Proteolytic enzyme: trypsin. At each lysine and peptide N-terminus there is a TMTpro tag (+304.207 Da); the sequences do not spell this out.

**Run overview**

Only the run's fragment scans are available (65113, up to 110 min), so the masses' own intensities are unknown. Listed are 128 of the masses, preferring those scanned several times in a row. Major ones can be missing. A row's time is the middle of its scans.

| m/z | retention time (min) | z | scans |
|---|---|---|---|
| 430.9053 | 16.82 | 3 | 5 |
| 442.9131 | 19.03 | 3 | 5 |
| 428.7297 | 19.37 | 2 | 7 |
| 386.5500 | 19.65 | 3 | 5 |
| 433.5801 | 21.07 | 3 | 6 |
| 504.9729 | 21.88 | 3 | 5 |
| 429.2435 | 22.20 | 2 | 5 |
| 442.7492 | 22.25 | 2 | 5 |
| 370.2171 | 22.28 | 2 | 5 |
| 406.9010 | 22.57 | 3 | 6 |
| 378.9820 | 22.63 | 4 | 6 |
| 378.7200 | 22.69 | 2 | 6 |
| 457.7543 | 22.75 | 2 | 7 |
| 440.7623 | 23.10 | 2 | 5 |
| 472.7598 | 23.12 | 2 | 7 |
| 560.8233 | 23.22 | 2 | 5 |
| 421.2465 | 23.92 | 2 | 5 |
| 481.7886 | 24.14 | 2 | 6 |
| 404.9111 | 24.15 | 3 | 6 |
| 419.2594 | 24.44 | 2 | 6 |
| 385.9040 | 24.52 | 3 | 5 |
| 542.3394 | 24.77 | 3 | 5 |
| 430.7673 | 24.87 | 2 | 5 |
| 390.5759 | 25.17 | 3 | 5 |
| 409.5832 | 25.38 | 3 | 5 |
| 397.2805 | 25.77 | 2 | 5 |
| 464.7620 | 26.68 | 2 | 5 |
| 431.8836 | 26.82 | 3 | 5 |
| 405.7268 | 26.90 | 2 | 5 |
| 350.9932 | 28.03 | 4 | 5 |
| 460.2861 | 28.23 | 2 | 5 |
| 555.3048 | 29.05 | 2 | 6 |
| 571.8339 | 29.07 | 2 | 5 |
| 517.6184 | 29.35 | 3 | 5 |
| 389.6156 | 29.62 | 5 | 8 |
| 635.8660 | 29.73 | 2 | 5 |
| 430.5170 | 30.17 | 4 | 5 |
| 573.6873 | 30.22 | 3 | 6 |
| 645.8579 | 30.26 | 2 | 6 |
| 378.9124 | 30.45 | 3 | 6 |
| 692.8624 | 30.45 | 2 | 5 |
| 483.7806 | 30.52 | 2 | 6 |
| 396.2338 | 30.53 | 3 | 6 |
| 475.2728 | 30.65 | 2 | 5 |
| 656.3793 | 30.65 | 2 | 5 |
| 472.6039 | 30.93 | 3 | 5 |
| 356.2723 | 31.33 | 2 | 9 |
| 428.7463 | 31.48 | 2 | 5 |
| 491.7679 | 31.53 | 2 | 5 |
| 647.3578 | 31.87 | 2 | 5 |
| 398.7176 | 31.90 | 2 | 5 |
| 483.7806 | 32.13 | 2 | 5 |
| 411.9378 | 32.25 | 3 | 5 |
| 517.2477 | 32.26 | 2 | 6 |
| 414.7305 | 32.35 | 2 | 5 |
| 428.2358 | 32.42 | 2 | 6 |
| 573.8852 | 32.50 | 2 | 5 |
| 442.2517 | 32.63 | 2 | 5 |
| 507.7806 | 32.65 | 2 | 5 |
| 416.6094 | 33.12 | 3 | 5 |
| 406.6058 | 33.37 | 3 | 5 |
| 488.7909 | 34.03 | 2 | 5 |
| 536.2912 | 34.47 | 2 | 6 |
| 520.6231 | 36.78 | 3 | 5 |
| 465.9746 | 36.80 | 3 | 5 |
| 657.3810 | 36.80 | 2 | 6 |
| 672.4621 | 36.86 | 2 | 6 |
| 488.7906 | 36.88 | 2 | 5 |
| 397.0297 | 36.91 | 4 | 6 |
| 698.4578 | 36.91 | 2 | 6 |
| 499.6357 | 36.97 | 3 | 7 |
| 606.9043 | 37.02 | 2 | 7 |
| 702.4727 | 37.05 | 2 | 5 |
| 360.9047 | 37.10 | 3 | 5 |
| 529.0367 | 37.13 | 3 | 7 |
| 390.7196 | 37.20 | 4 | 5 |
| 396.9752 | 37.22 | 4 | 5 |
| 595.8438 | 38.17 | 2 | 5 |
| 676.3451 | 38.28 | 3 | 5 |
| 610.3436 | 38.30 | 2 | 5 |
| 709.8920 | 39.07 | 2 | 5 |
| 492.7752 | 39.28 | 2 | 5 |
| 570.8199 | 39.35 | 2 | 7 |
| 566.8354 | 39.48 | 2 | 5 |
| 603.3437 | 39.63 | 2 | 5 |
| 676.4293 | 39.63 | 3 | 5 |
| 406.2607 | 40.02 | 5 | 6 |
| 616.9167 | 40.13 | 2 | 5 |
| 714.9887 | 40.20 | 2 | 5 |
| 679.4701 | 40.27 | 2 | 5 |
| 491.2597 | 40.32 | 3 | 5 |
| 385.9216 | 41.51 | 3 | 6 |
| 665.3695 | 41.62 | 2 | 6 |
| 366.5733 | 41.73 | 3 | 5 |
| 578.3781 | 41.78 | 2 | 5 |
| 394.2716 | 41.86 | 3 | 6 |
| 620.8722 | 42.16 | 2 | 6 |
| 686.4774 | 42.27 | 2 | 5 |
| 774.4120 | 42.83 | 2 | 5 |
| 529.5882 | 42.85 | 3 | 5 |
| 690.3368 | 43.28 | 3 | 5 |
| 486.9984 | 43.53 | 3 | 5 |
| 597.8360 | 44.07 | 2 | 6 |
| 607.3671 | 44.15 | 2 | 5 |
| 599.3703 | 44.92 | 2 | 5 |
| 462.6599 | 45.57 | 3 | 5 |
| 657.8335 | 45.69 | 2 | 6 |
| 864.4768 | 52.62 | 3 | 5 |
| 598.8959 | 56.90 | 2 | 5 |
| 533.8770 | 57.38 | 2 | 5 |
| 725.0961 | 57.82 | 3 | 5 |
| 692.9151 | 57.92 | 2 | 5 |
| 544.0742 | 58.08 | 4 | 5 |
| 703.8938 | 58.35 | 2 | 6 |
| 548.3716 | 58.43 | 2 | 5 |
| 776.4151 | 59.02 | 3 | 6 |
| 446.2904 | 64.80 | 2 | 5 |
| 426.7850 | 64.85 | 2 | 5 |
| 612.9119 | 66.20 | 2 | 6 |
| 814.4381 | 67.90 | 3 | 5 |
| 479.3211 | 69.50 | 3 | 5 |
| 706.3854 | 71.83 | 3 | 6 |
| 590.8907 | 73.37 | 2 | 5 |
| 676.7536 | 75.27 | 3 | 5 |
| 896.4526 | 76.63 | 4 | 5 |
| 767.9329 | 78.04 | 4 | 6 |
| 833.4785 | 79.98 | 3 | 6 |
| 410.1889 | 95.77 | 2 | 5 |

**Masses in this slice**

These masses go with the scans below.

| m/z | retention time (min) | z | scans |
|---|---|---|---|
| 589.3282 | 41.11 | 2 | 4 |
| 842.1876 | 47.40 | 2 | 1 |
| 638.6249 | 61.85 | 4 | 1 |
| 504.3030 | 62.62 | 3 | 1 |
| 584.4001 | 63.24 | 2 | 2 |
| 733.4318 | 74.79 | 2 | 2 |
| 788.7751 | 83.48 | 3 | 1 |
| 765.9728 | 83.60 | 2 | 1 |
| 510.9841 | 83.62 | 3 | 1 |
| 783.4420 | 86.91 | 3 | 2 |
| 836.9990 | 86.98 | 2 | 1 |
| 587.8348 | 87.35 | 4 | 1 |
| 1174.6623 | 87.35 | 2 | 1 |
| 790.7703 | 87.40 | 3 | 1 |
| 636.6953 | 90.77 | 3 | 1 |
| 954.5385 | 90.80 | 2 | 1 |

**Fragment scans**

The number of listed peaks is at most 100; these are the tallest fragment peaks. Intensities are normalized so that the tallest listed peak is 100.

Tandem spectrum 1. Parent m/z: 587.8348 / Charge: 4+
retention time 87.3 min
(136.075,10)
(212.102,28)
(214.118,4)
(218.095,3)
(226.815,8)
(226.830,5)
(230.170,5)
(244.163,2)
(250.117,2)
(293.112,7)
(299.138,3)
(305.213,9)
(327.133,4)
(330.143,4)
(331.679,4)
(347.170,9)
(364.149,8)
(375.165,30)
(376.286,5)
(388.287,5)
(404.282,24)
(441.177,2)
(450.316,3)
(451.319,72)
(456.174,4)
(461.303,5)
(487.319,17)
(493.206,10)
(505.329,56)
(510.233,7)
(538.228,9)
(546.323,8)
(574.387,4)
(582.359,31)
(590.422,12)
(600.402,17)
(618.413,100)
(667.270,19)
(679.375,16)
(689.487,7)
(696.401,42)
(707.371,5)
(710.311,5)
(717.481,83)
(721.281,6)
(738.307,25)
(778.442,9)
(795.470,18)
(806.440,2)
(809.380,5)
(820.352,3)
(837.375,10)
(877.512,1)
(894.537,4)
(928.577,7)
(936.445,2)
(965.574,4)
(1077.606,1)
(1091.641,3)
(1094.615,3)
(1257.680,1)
Peak assignments: 136.075 -> imm Y, 212.102 -> internal-PN, 214.118 -> internal-VN, 293.112 -> internal-YE, 299.138 -> internal-YY-CO, 305.213 -> tag ion, 327.133 -> internal-YY, 364.149 -> internal-YEA, 375.165 -> internal-PNY, 376.286 -> a1, 404.282 -> b1, 441.177 -> internal-NYY, 451.319 -> y1, 456.174 -> internal-YYE, 487.319 -> b2-H2O, 505.329 -> b2, 538.228 -> internal-PNYY, 582.359 -> y2, 590.422 -> a3, 600.402 -> b3-H2O, 618.413 -> b3, 667.270 -> internal-PNYYE, 679.375 -> y3-NH3, 689.487 -> a4, 696.401 -> y3, 717.481 -> b4, 738.307 -> internal-PNYYEA, 778.442 -> y4-NH3, 795.470 -> y4, 877.512 -> y5-NH3, 894.537 -> y5, 928.577 -> b6, 965.574 -> y6, 1091.641 -> b7, 1094.615 -> y7, 1257.680 -> y8
Top candidate: VTLVPNYYEAVVNMK (confidence 99%)

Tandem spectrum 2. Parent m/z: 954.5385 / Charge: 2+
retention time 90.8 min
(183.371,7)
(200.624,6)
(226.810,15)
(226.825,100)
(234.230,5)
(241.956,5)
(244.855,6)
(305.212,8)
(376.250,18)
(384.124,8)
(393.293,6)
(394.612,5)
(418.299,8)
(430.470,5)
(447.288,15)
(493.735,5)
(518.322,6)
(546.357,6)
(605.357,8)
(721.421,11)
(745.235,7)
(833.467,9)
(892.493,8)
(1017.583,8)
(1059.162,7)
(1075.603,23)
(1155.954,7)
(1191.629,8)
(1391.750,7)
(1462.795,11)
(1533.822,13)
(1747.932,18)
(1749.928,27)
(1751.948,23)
Peak assignments: 305.212 -> tag ion, 376.250 -> b1, 447.288 -> b2, 518.322 -> b3, 605.357 -> b4, 833.467 -> b6, 1017.583 -> b8, 1075.603 -> y11, 1533.822 -> b14
Top candidate: AAASIDALLSSAASLSR (confidence 90%)

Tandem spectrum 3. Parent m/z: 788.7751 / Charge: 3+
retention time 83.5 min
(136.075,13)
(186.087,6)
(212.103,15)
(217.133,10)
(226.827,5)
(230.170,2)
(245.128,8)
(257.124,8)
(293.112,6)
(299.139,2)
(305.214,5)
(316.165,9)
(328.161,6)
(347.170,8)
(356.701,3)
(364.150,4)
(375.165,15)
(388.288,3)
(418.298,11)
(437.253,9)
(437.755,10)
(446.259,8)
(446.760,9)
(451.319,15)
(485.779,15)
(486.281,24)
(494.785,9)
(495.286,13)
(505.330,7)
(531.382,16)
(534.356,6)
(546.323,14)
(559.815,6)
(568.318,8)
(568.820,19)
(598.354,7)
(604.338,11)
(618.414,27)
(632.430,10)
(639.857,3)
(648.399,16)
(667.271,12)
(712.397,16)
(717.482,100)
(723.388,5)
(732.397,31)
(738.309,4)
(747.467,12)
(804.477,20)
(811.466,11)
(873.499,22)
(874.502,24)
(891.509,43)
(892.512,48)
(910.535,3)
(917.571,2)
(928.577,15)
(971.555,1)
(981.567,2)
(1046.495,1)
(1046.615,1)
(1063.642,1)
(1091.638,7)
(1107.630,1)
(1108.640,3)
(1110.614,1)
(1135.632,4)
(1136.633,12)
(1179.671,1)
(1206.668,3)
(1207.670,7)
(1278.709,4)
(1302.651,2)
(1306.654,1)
Compared with scan 1, this peptide measures about 15.99 Da heavier. Shared peaks include scan 1's b2, b3, b4, b6, b7 and y1. Shifted by that mass: scan 1's y2 to 598.354, y3 to 712.397, y4 to 811.466, y5 to 910.535, y6 to 981.567.
Peak assignments: 136.075 -> imm Y, 305.214 -> tag ion, 356.701 -> y3(2+), 364.150 -> internal-YEA, 375.165 -> internal-PNY, 451.319 -> y1, 505.330 -> b2, 534.356 -> y2-CH4SO, 598.354 -> y2, 618.414 -> b3, 648.399 -> y3-CH4SO, 667.271 -> internal-PNYYE, 712.397 -> y3, 717.482 -> b4, 738.309 -> internal-PNYYEA, 747.467 -> y4-CH4SO, 811.466 -> y4, 910.535 -> y5, 917.571 -> y6-CH4SO, 928.577 -> b6, 981.567 -> y6, 1046.615 -> y7-CH4SO, 1063.642 -> a7, 1091.638 -> b7, 1110.614 -> y7
Top candidate: VTLVPNYYEAVVNM(ox)K (confidence 99%)

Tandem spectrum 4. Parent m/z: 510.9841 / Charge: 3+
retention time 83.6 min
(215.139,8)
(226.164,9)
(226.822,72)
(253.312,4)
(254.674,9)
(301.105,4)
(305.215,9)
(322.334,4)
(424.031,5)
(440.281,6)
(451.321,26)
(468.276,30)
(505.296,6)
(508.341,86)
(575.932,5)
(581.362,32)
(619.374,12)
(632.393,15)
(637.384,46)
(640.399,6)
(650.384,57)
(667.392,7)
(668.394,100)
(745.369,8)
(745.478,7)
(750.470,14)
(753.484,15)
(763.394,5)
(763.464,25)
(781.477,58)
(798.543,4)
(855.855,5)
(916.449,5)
Peak assignments: 226.164 -> y1(2+), 254.674 -> y2(2+), 305.215 -> tag ion, 440.281 -> a1, 451.321 -> y1, 468.276 -> b1, 508.341 -> y2, 581.362 -> b2, 619.374 -> y3-H2O, 637.384 -> y3, 640.399 -> a3, 650.384 -> b3-H2O, 668.394 -> b3, 750.470 -> y4, 753.484 -> a4, 763.464 -> b4-H2O, 781.477 -> b4
Top candidate: YLSLLEGK (confidence 99%)

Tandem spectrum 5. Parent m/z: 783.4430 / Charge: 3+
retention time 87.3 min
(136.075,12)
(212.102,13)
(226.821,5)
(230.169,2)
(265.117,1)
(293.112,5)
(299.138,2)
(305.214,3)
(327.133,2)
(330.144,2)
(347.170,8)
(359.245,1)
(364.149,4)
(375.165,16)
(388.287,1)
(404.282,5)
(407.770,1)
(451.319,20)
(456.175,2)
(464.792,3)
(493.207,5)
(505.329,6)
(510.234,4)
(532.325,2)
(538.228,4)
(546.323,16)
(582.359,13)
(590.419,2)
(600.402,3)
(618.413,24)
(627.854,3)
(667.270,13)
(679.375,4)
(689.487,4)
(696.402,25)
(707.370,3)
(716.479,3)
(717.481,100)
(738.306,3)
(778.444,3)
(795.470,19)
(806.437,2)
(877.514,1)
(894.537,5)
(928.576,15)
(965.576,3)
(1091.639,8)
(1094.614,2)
The same neutral mass as scan 1, at another charge and at about the same time. The peaks in common include scan 1's b7, y1, y2, y3, y4, y5, y6 and y7.
Peak assignments: 136.075 -> imm Y, 212.102 -> internal-PN, 265.117 -> internal-YE-CO, 293.112 -> internal-YE, 299.138 -> internal-YY-CO, 305.214 -> tag ion, 327.133 -> internal-YY, 364.149 -> internal-YEA, 375.165 -> internal-PNY, 404.282 -> b1, 451.319 -> y1, 456.175 -> internal-YYE, 505.329 -> b2, 538.228 -> internal-PNYY, 582.359 -> y2, 590.419 -> a3, 600.402 -> b3-H2O, 618.413 -> b3, 667.270 -> internal-PNYYE, 679.375 -> y3-NH3, 689.487 -> a4, 696.402 -> y3, 717.481 -> b4, 738.306 -> internal-PNYYEA, 778.444 -> y4-NH3, 795.470 -> y4, 877.514 -> y5-NH3, 894.537 -> y5, 928.576 -> b6, 965.576 -> y6, 1091.639 -> b7, 1094.614 -> y7
Top candidate: VTLVPNYYEAVVNMK (confidence 99%)

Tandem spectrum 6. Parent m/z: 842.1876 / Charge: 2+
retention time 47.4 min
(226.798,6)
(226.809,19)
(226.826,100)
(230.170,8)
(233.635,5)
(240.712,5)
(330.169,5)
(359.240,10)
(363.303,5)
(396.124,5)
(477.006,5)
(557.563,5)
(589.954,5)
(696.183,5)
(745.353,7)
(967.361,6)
Peak assignments: none
Top candidate: no peptide assigned

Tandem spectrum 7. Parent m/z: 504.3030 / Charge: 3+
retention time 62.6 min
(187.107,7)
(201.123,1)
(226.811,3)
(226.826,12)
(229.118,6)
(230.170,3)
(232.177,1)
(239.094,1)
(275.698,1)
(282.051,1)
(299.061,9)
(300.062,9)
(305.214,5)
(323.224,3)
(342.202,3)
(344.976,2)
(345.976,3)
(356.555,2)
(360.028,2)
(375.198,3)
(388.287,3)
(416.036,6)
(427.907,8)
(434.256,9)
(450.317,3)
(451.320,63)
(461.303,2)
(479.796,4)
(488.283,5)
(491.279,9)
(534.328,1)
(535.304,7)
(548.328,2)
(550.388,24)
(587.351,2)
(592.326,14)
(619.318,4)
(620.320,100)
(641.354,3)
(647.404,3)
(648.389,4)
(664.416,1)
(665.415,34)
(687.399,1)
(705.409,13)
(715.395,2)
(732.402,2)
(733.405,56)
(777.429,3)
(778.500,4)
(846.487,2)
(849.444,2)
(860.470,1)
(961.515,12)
Peak assignments: 201.123 -> internal-ID-CO, 229.118 -> internal-ID, 275.698 -> y2(2+), 305.214 -> tag ion, 342.202 -> internal-IID, 434.256 -> b1, 451.320 -> y1, 491.279 -> b2, 550.388 -> y2, 592.326 -> a3, 620.320 -> b3, 647.404 -> y3-H2O, 648.389 -> y3-NH3, 665.415 -> y3, 705.409 -> a4, 715.395 -> b4-H2O, 733.405 -> b4, 778.500 -> y4, 846.487 -> b5, 961.515 -> b6
Top candidate: EGEIIDVK (confidence 99%)

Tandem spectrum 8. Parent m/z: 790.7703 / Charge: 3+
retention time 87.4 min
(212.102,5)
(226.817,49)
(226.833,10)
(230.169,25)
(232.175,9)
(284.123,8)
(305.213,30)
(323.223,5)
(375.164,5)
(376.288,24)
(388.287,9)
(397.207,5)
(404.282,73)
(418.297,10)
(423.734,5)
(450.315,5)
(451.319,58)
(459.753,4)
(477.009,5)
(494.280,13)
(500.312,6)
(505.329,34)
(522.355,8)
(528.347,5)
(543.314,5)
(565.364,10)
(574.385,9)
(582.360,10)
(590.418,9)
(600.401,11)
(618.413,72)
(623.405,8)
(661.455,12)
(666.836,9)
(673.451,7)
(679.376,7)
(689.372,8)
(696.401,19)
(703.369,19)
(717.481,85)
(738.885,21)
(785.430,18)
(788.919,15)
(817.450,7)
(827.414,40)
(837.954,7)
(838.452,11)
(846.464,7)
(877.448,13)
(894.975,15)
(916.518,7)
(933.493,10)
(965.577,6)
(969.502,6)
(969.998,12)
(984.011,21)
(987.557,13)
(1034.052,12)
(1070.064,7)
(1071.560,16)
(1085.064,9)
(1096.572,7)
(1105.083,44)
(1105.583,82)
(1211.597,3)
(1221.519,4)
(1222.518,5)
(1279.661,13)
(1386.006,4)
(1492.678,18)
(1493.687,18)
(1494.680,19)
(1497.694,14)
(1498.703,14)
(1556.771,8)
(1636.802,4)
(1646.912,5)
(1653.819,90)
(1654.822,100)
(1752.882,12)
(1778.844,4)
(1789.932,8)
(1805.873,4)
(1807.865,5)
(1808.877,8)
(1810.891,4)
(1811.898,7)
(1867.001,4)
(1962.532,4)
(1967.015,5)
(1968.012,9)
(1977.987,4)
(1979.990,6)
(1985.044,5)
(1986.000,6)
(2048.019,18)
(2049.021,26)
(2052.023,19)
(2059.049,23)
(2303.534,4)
Peak assignments: none
Top candidate: unassigned

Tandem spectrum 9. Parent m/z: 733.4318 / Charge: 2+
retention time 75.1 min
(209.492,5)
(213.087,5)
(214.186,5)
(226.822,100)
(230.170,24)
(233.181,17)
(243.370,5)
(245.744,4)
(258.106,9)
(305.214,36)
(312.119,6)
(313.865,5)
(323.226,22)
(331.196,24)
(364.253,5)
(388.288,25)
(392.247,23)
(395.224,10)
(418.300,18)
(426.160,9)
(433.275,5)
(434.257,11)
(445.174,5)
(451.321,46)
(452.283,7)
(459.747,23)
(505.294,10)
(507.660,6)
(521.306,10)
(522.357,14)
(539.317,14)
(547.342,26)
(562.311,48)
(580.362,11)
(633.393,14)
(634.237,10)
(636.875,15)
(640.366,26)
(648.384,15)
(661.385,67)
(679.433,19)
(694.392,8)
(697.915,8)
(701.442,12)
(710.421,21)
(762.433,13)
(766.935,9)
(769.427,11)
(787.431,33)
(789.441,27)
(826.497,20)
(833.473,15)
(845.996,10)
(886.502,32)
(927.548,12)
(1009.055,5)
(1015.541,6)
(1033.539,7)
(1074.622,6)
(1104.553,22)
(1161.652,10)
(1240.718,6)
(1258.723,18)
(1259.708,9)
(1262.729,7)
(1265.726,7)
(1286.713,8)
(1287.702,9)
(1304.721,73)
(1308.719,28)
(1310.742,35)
Peak assignments: 305.214 -> tag ion, 364.253 -> a1, 392.247 -> b1, 451.321 -> y1, 521.306 -> b2-H2O, 539.317 -> b2, 580.362 -> y2, 640.366 -> b3, 679.433 -> y3, 769.427 -> b4-H2O, 787.431 -> b4, 826.497 -> y4, 886.502 -> b5, 927.548 -> y5, 1015.541 -> b6, 1074.622 -> y6
Top candidate: SFTFVT(fo)K (confidence 90%)

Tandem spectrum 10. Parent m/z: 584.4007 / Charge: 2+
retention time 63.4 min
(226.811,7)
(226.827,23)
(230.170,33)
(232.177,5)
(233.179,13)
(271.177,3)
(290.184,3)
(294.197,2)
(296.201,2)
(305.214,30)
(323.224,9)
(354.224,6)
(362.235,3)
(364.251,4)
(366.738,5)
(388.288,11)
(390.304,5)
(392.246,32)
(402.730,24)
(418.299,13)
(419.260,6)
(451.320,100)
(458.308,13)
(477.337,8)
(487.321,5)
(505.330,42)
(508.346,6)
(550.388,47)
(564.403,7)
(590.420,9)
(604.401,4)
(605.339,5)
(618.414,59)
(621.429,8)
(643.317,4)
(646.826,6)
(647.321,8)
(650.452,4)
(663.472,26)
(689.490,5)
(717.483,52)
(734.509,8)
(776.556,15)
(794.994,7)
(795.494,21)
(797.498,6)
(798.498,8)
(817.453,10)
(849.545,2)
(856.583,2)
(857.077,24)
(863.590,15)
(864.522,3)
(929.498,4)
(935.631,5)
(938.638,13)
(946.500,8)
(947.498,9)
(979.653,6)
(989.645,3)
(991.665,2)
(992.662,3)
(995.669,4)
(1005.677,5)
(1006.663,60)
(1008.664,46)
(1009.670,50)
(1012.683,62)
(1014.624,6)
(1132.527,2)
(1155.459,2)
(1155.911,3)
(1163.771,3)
Peak assignments: none
Top candidate: no reliable match

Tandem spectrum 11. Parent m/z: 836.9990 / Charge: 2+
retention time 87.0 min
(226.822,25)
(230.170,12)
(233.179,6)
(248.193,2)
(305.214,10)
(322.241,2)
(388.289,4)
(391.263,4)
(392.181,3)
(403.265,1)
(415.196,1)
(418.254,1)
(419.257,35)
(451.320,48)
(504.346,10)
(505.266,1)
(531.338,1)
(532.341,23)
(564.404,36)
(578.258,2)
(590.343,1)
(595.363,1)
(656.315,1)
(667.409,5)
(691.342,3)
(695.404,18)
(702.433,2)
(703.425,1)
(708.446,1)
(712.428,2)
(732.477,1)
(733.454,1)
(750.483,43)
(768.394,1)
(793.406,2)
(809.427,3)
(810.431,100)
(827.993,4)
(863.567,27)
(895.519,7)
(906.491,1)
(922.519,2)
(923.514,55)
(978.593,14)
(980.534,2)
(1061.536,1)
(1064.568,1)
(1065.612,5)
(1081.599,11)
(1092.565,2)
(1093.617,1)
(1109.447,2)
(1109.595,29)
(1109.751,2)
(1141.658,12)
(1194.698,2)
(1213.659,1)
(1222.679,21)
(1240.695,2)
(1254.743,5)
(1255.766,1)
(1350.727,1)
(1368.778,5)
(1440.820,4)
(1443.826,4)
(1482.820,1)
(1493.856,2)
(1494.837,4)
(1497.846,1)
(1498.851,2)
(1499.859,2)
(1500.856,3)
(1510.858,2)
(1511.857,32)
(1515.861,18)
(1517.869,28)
Peak assignments: 305.214 -> tag ion, 391.263 -> a1, 392.181 -> internal-LYD, 415.196 -> internal-DIW, 419.257 -> b1, 451.320 -> y1, 504.346 -> a2, 505.266 -> internal-LYDI, 532.341 -> b2, 564.404 -> y2, 578.258 -> internal-YDIW, 667.409 -> a3, 695.404 -> b3, 732.477 -> y3-H2O, 733.454 -> y3-NH3, 750.483 -> y3, 793.406 -> b4-NH3, 810.431 -> b4, 827.993 -> p-H2O(2+), 863.567 -> y4, 895.519 -> a5, 906.491 -> b5-NH3, 923.514 -> b5, 978.593 -> y5, 1081.599 -> a6, 1092.565 -> b6-NH3, 1109.595 -> b6, 1141.658 -> y6, 1222.679 -> b7, 1254.743 -> y7
Top candidate: NLYDIWLK (confidence 99%)

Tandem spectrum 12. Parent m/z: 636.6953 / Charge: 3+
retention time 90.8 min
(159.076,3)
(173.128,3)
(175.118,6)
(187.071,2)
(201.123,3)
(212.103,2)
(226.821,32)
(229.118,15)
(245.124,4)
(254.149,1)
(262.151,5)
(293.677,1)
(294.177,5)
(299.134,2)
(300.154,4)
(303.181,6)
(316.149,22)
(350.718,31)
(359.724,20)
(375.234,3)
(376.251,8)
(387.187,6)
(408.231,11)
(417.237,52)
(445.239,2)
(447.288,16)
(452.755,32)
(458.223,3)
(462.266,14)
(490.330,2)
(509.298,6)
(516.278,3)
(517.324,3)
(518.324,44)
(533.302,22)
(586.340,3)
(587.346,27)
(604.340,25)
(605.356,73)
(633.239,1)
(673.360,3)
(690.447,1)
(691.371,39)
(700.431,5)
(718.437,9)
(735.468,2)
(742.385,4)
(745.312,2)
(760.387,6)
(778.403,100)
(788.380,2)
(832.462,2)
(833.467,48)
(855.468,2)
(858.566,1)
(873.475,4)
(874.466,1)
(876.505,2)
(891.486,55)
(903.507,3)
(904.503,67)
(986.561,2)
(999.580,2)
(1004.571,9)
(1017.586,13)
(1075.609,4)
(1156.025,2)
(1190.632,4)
Same neutral mass as scan 2, in a different charge state and at about the same time. Recurring here: scan 2's b1, b2, b3, b4, b6, b8 and y11.
Peak assignments: 159.076 -> internal-AS, 173.128 -> internal-SI-CO, 175.118 -> y1, 187.071 -> internal-DA, 201.123 -> internal-SI, 229.118 -> internal-ID, 245.124 -> y2-NH3, 262.151 -> y2, 300.154 -> internal-IDA, 316.149 -> internal-SID, 375.234 -> y3, 376.251 -> b1, 387.187 -> internal-ASID, 445.239 -> y4-NH3, 447.288 -> b2, 462.266 -> y4, 490.330 -> a3, 516.278 -> y5-NH3, 518.324 -> b3, 533.302 -> y5, 587.346 -> b4-H2O, 604.340 -> y6, 605.356 -> b4, 673.360 -> y7-H2O, 690.447 -> a5, 691.371 -> y7, 700.431 -> b5-H2O, 718.437 -> b5, 760.387 -> y8-H2O, 778.403 -> y8, 833.467 -> b6, 873.475 -> y9-H2O, 874.466 -> y9-NH3, 876.505 -> a7, 891.486 -> y9, 904.503 -> b7, 986.561 -> y10-H2O, 999.580 -> b8-H2O, 1004.571 -> y10, 1017.586 -> b8, 1075.609 -> y11, 1190.632 -> y12
Top candidate: AAASIDALLSSAASLSR (confidence 99%)

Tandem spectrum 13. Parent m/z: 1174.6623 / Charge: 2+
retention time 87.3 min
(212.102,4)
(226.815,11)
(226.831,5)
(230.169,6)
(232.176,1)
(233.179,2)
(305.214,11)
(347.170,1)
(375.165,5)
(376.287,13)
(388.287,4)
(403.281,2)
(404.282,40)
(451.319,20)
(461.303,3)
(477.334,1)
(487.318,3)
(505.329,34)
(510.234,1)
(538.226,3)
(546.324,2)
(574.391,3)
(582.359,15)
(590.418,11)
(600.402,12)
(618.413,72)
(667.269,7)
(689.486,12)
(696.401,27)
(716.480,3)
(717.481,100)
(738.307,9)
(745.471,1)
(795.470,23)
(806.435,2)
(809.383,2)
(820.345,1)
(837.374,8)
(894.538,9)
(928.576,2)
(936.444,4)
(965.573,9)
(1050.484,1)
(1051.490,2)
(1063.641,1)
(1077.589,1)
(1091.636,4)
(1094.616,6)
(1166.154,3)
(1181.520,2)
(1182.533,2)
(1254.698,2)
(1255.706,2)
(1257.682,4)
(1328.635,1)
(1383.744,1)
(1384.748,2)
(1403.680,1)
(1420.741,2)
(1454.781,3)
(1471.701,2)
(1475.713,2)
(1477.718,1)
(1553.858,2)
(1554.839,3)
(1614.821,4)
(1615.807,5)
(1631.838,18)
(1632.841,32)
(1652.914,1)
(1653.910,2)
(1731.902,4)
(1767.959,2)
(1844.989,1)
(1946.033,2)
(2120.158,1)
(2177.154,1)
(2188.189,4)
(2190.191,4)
Same neutral mass as scan 1, in a different charge state and at about the same time. Shared peaks include scan 1's y1, y2, y3, y4, y5, y6, y7 and y8.
Peak assignments: 212.102 -> internal-PN, 305.214 -> tag ion, 375.165 -> internal-PNY, 376.287 -> a1, 404.282 -> b1, 451.319 -> y1, 477.334 -> a2, 487.318 -> b2-H2O, 505.329 -> b2, 538.226 -> internal-PNYY, 582.359 -> y2, 590.418 -> a3, 600.402 -> b3-H2O, 618.413 -> b3, 667.269 -> internal-PNYYE, 689.486 -> a4, 696.401 -> y3, 717.481 -> b4, 738.307 -> internal-PNYYEA, 795.470 -> y4, 894.538 -> y5, 928.576 -> b6, 965.573 -> y6, 1063.641 -> a7, 1077.589 -> y7-NH3, 1091.636 -> b7, 1094.616 -> y7, 1166.154 -> p-NH3(2+), 1254.698 -> b8, 1255.706 -> b8 M+1, 1257.682 -> y8, 1383.744 -> b9, 1384.748 -> b9 M+1, 1420.741 -> y9, 1454.781 -> b10, 1553.858 -> b11, 1614.821 -> y11-NH3, 1631.838 -> y11, 1632.841 -> y11 M+1, 1652.914 -> b12, 1653.910 -> b12 M+1
Top candidate: VTLVPNYYEAVVNMK (confidence 99%)

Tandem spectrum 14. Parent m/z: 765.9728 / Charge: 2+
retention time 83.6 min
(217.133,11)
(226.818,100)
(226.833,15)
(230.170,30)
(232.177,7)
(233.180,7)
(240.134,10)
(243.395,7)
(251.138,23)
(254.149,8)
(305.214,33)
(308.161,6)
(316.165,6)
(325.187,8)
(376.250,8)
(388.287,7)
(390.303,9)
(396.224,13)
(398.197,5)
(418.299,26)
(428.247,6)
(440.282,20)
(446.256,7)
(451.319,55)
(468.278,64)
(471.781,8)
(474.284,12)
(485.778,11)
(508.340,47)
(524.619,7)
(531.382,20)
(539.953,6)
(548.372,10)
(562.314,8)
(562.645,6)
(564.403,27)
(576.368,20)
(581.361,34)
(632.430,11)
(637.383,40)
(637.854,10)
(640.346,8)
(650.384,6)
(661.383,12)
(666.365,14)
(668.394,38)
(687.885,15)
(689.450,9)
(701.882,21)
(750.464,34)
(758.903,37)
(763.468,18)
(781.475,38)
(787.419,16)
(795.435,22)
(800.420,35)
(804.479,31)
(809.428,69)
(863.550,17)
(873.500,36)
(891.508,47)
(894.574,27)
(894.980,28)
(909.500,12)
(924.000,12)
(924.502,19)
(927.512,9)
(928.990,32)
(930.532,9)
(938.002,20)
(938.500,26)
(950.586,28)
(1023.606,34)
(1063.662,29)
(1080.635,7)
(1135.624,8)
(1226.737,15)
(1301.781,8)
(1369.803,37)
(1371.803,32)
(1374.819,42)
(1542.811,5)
Same neutral mass as scan 4, at another charge and at about the same time. Recurring here: that scan's b1, b2, b3, b4, y1, y2, y3 and y4.
Peak assignments: 305.214 -> tag ion, 440.282 -> a1, 451.319 -> y1, 468.278 -> b1, 508.340 -> y2, 581.361 -> b2, 637.383 -> y3, 650.384 -> b3-H2O, 668.394 -> b3, 750.464 -> y4, 763.468 -> b4-H2O, 781.475 -> b4, 863.550 -> y5, 950.586 -> y6, 1023.606 -> b6, 1063.662 -> y7, 1080.635 -> b7
Top candidate: YLSLLEGK (confidence 99%)

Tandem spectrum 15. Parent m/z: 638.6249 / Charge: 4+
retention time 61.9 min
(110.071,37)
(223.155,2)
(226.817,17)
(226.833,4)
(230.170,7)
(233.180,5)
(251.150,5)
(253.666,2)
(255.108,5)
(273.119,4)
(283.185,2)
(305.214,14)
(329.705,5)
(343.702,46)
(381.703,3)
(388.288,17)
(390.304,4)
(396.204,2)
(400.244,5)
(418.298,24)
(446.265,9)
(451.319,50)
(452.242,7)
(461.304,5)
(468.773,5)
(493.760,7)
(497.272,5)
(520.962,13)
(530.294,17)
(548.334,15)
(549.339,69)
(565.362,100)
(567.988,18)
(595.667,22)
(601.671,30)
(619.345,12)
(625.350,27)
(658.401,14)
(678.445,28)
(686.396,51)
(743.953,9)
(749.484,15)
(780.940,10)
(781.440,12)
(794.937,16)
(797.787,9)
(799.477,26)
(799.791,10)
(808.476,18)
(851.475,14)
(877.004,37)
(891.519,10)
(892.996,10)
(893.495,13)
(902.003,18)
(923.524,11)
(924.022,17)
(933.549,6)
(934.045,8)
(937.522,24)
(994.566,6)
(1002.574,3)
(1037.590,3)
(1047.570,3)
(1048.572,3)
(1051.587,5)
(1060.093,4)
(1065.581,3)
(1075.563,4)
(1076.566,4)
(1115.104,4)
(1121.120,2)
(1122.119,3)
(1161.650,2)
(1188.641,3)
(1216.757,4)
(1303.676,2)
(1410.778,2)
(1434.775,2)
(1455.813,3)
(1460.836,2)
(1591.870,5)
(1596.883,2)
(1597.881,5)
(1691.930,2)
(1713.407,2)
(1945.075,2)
Peak assignments: 110.071 -> imm H, 223.155 -> internal-HI-CO, 251.150 -> internal-HI, 283.185 -> y2(2+), 305.214 -> tag ion, 343.702 -> b3(2+), 390.304 -> a1, 400.244 -> b4(2+), 418.298 -> b1, 451.319 -> y1, 468.773 -> b5(2+), 497.272 -> b10(3+), 530.294 -> b11(3+), 548.334 -> y2-NH3, 549.339 -> b2, 565.362 -> y2, 567.988 -> b12(3+), 601.671 -> b13(3+), 625.350 -> b14(3+), 658.401 -> a3, 678.445 -> y3, 686.396 -> b3, 743.953 -> y11(2+), 749.484 -> y4, 794.937 -> b11(2+), 799.477 -> b4, 808.476 -> y12(2+), 851.475 -> b12(2+), 877.004 -> y13(2+), 892.996 -> b13-H2O(2+), 893.495 -> b13-NH3(2+), 902.003 -> b13(2+), 933.549 -> y14(2+), 934.045 -> y14(2+) M+1, 937.522 -> b14(2+), 1037.590 -> a6, 1047.570 -> b6-H2O, 1048.572 -> b6-H2O M+1, 1065.581 -> b6, 1216.757 -> y9
Top candidate: LMHIHENRPGVLTALNK (confidence 99%)

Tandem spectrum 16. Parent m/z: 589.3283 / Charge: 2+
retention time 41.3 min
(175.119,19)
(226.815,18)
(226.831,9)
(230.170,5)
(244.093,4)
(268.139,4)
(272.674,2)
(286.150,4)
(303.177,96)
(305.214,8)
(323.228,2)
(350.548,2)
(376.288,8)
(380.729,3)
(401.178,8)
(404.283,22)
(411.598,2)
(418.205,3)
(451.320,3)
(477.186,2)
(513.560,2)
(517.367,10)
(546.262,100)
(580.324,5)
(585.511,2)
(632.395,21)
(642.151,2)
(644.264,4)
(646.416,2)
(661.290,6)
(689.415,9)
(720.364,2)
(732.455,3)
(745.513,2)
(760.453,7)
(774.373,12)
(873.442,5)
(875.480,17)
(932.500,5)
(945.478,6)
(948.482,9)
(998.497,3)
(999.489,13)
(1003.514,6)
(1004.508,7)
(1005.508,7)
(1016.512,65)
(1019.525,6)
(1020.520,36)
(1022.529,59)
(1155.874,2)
Peak assignments: 175.119 -> y1, 244.093 -> internal-DGA, 286.150 -> y3-NH3, 303.177 -> y3, 305.214 -> tag ion, 376.288 -> a1, 401.178 -> y4-NH3, 404.283 -> b1, 418.205 -> y4, 517.367 -> b2, 546.262 -> y6, 580.324 -> p-H2O(2+), 632.395 -> b3, 644.264 -> y7-NH3, 661.290 -> y7, 689.415 -> b4, 732.455 -> a5, 760.453 -> b5, 774.373 -> y8, 875.480 -> b6, 932.500 -> b7
Top candidate: VIDGADGAR (confidence 99%)

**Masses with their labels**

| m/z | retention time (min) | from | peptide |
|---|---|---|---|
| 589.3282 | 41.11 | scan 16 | VIDGADGAR |
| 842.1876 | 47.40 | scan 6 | unlabelled |
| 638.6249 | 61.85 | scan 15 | LMHIHENRPGVLTALNK |
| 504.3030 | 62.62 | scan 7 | EGEIIDVK |
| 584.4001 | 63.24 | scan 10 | unlabelled |
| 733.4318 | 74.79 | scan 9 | SFTFVT(fo)K |
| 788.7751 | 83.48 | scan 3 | VTLVPNYYEAVVNM(ox)K |
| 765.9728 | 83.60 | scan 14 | YLSLLEGK |
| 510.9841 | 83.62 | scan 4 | YLSLLEGK |
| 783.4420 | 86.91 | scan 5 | VTLVPNYYEAVVNMK |
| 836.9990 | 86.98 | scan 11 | NLYDIWLK |
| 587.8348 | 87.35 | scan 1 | VTLVPNYYEAVVNMK |
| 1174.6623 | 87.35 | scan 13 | VTLVPNYYEAVVNMK |
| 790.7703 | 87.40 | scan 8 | unlabelled |
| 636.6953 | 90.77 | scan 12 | AAASIDALLSSAASLSR |
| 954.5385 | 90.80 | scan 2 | AAASIDALLSSAASLSR |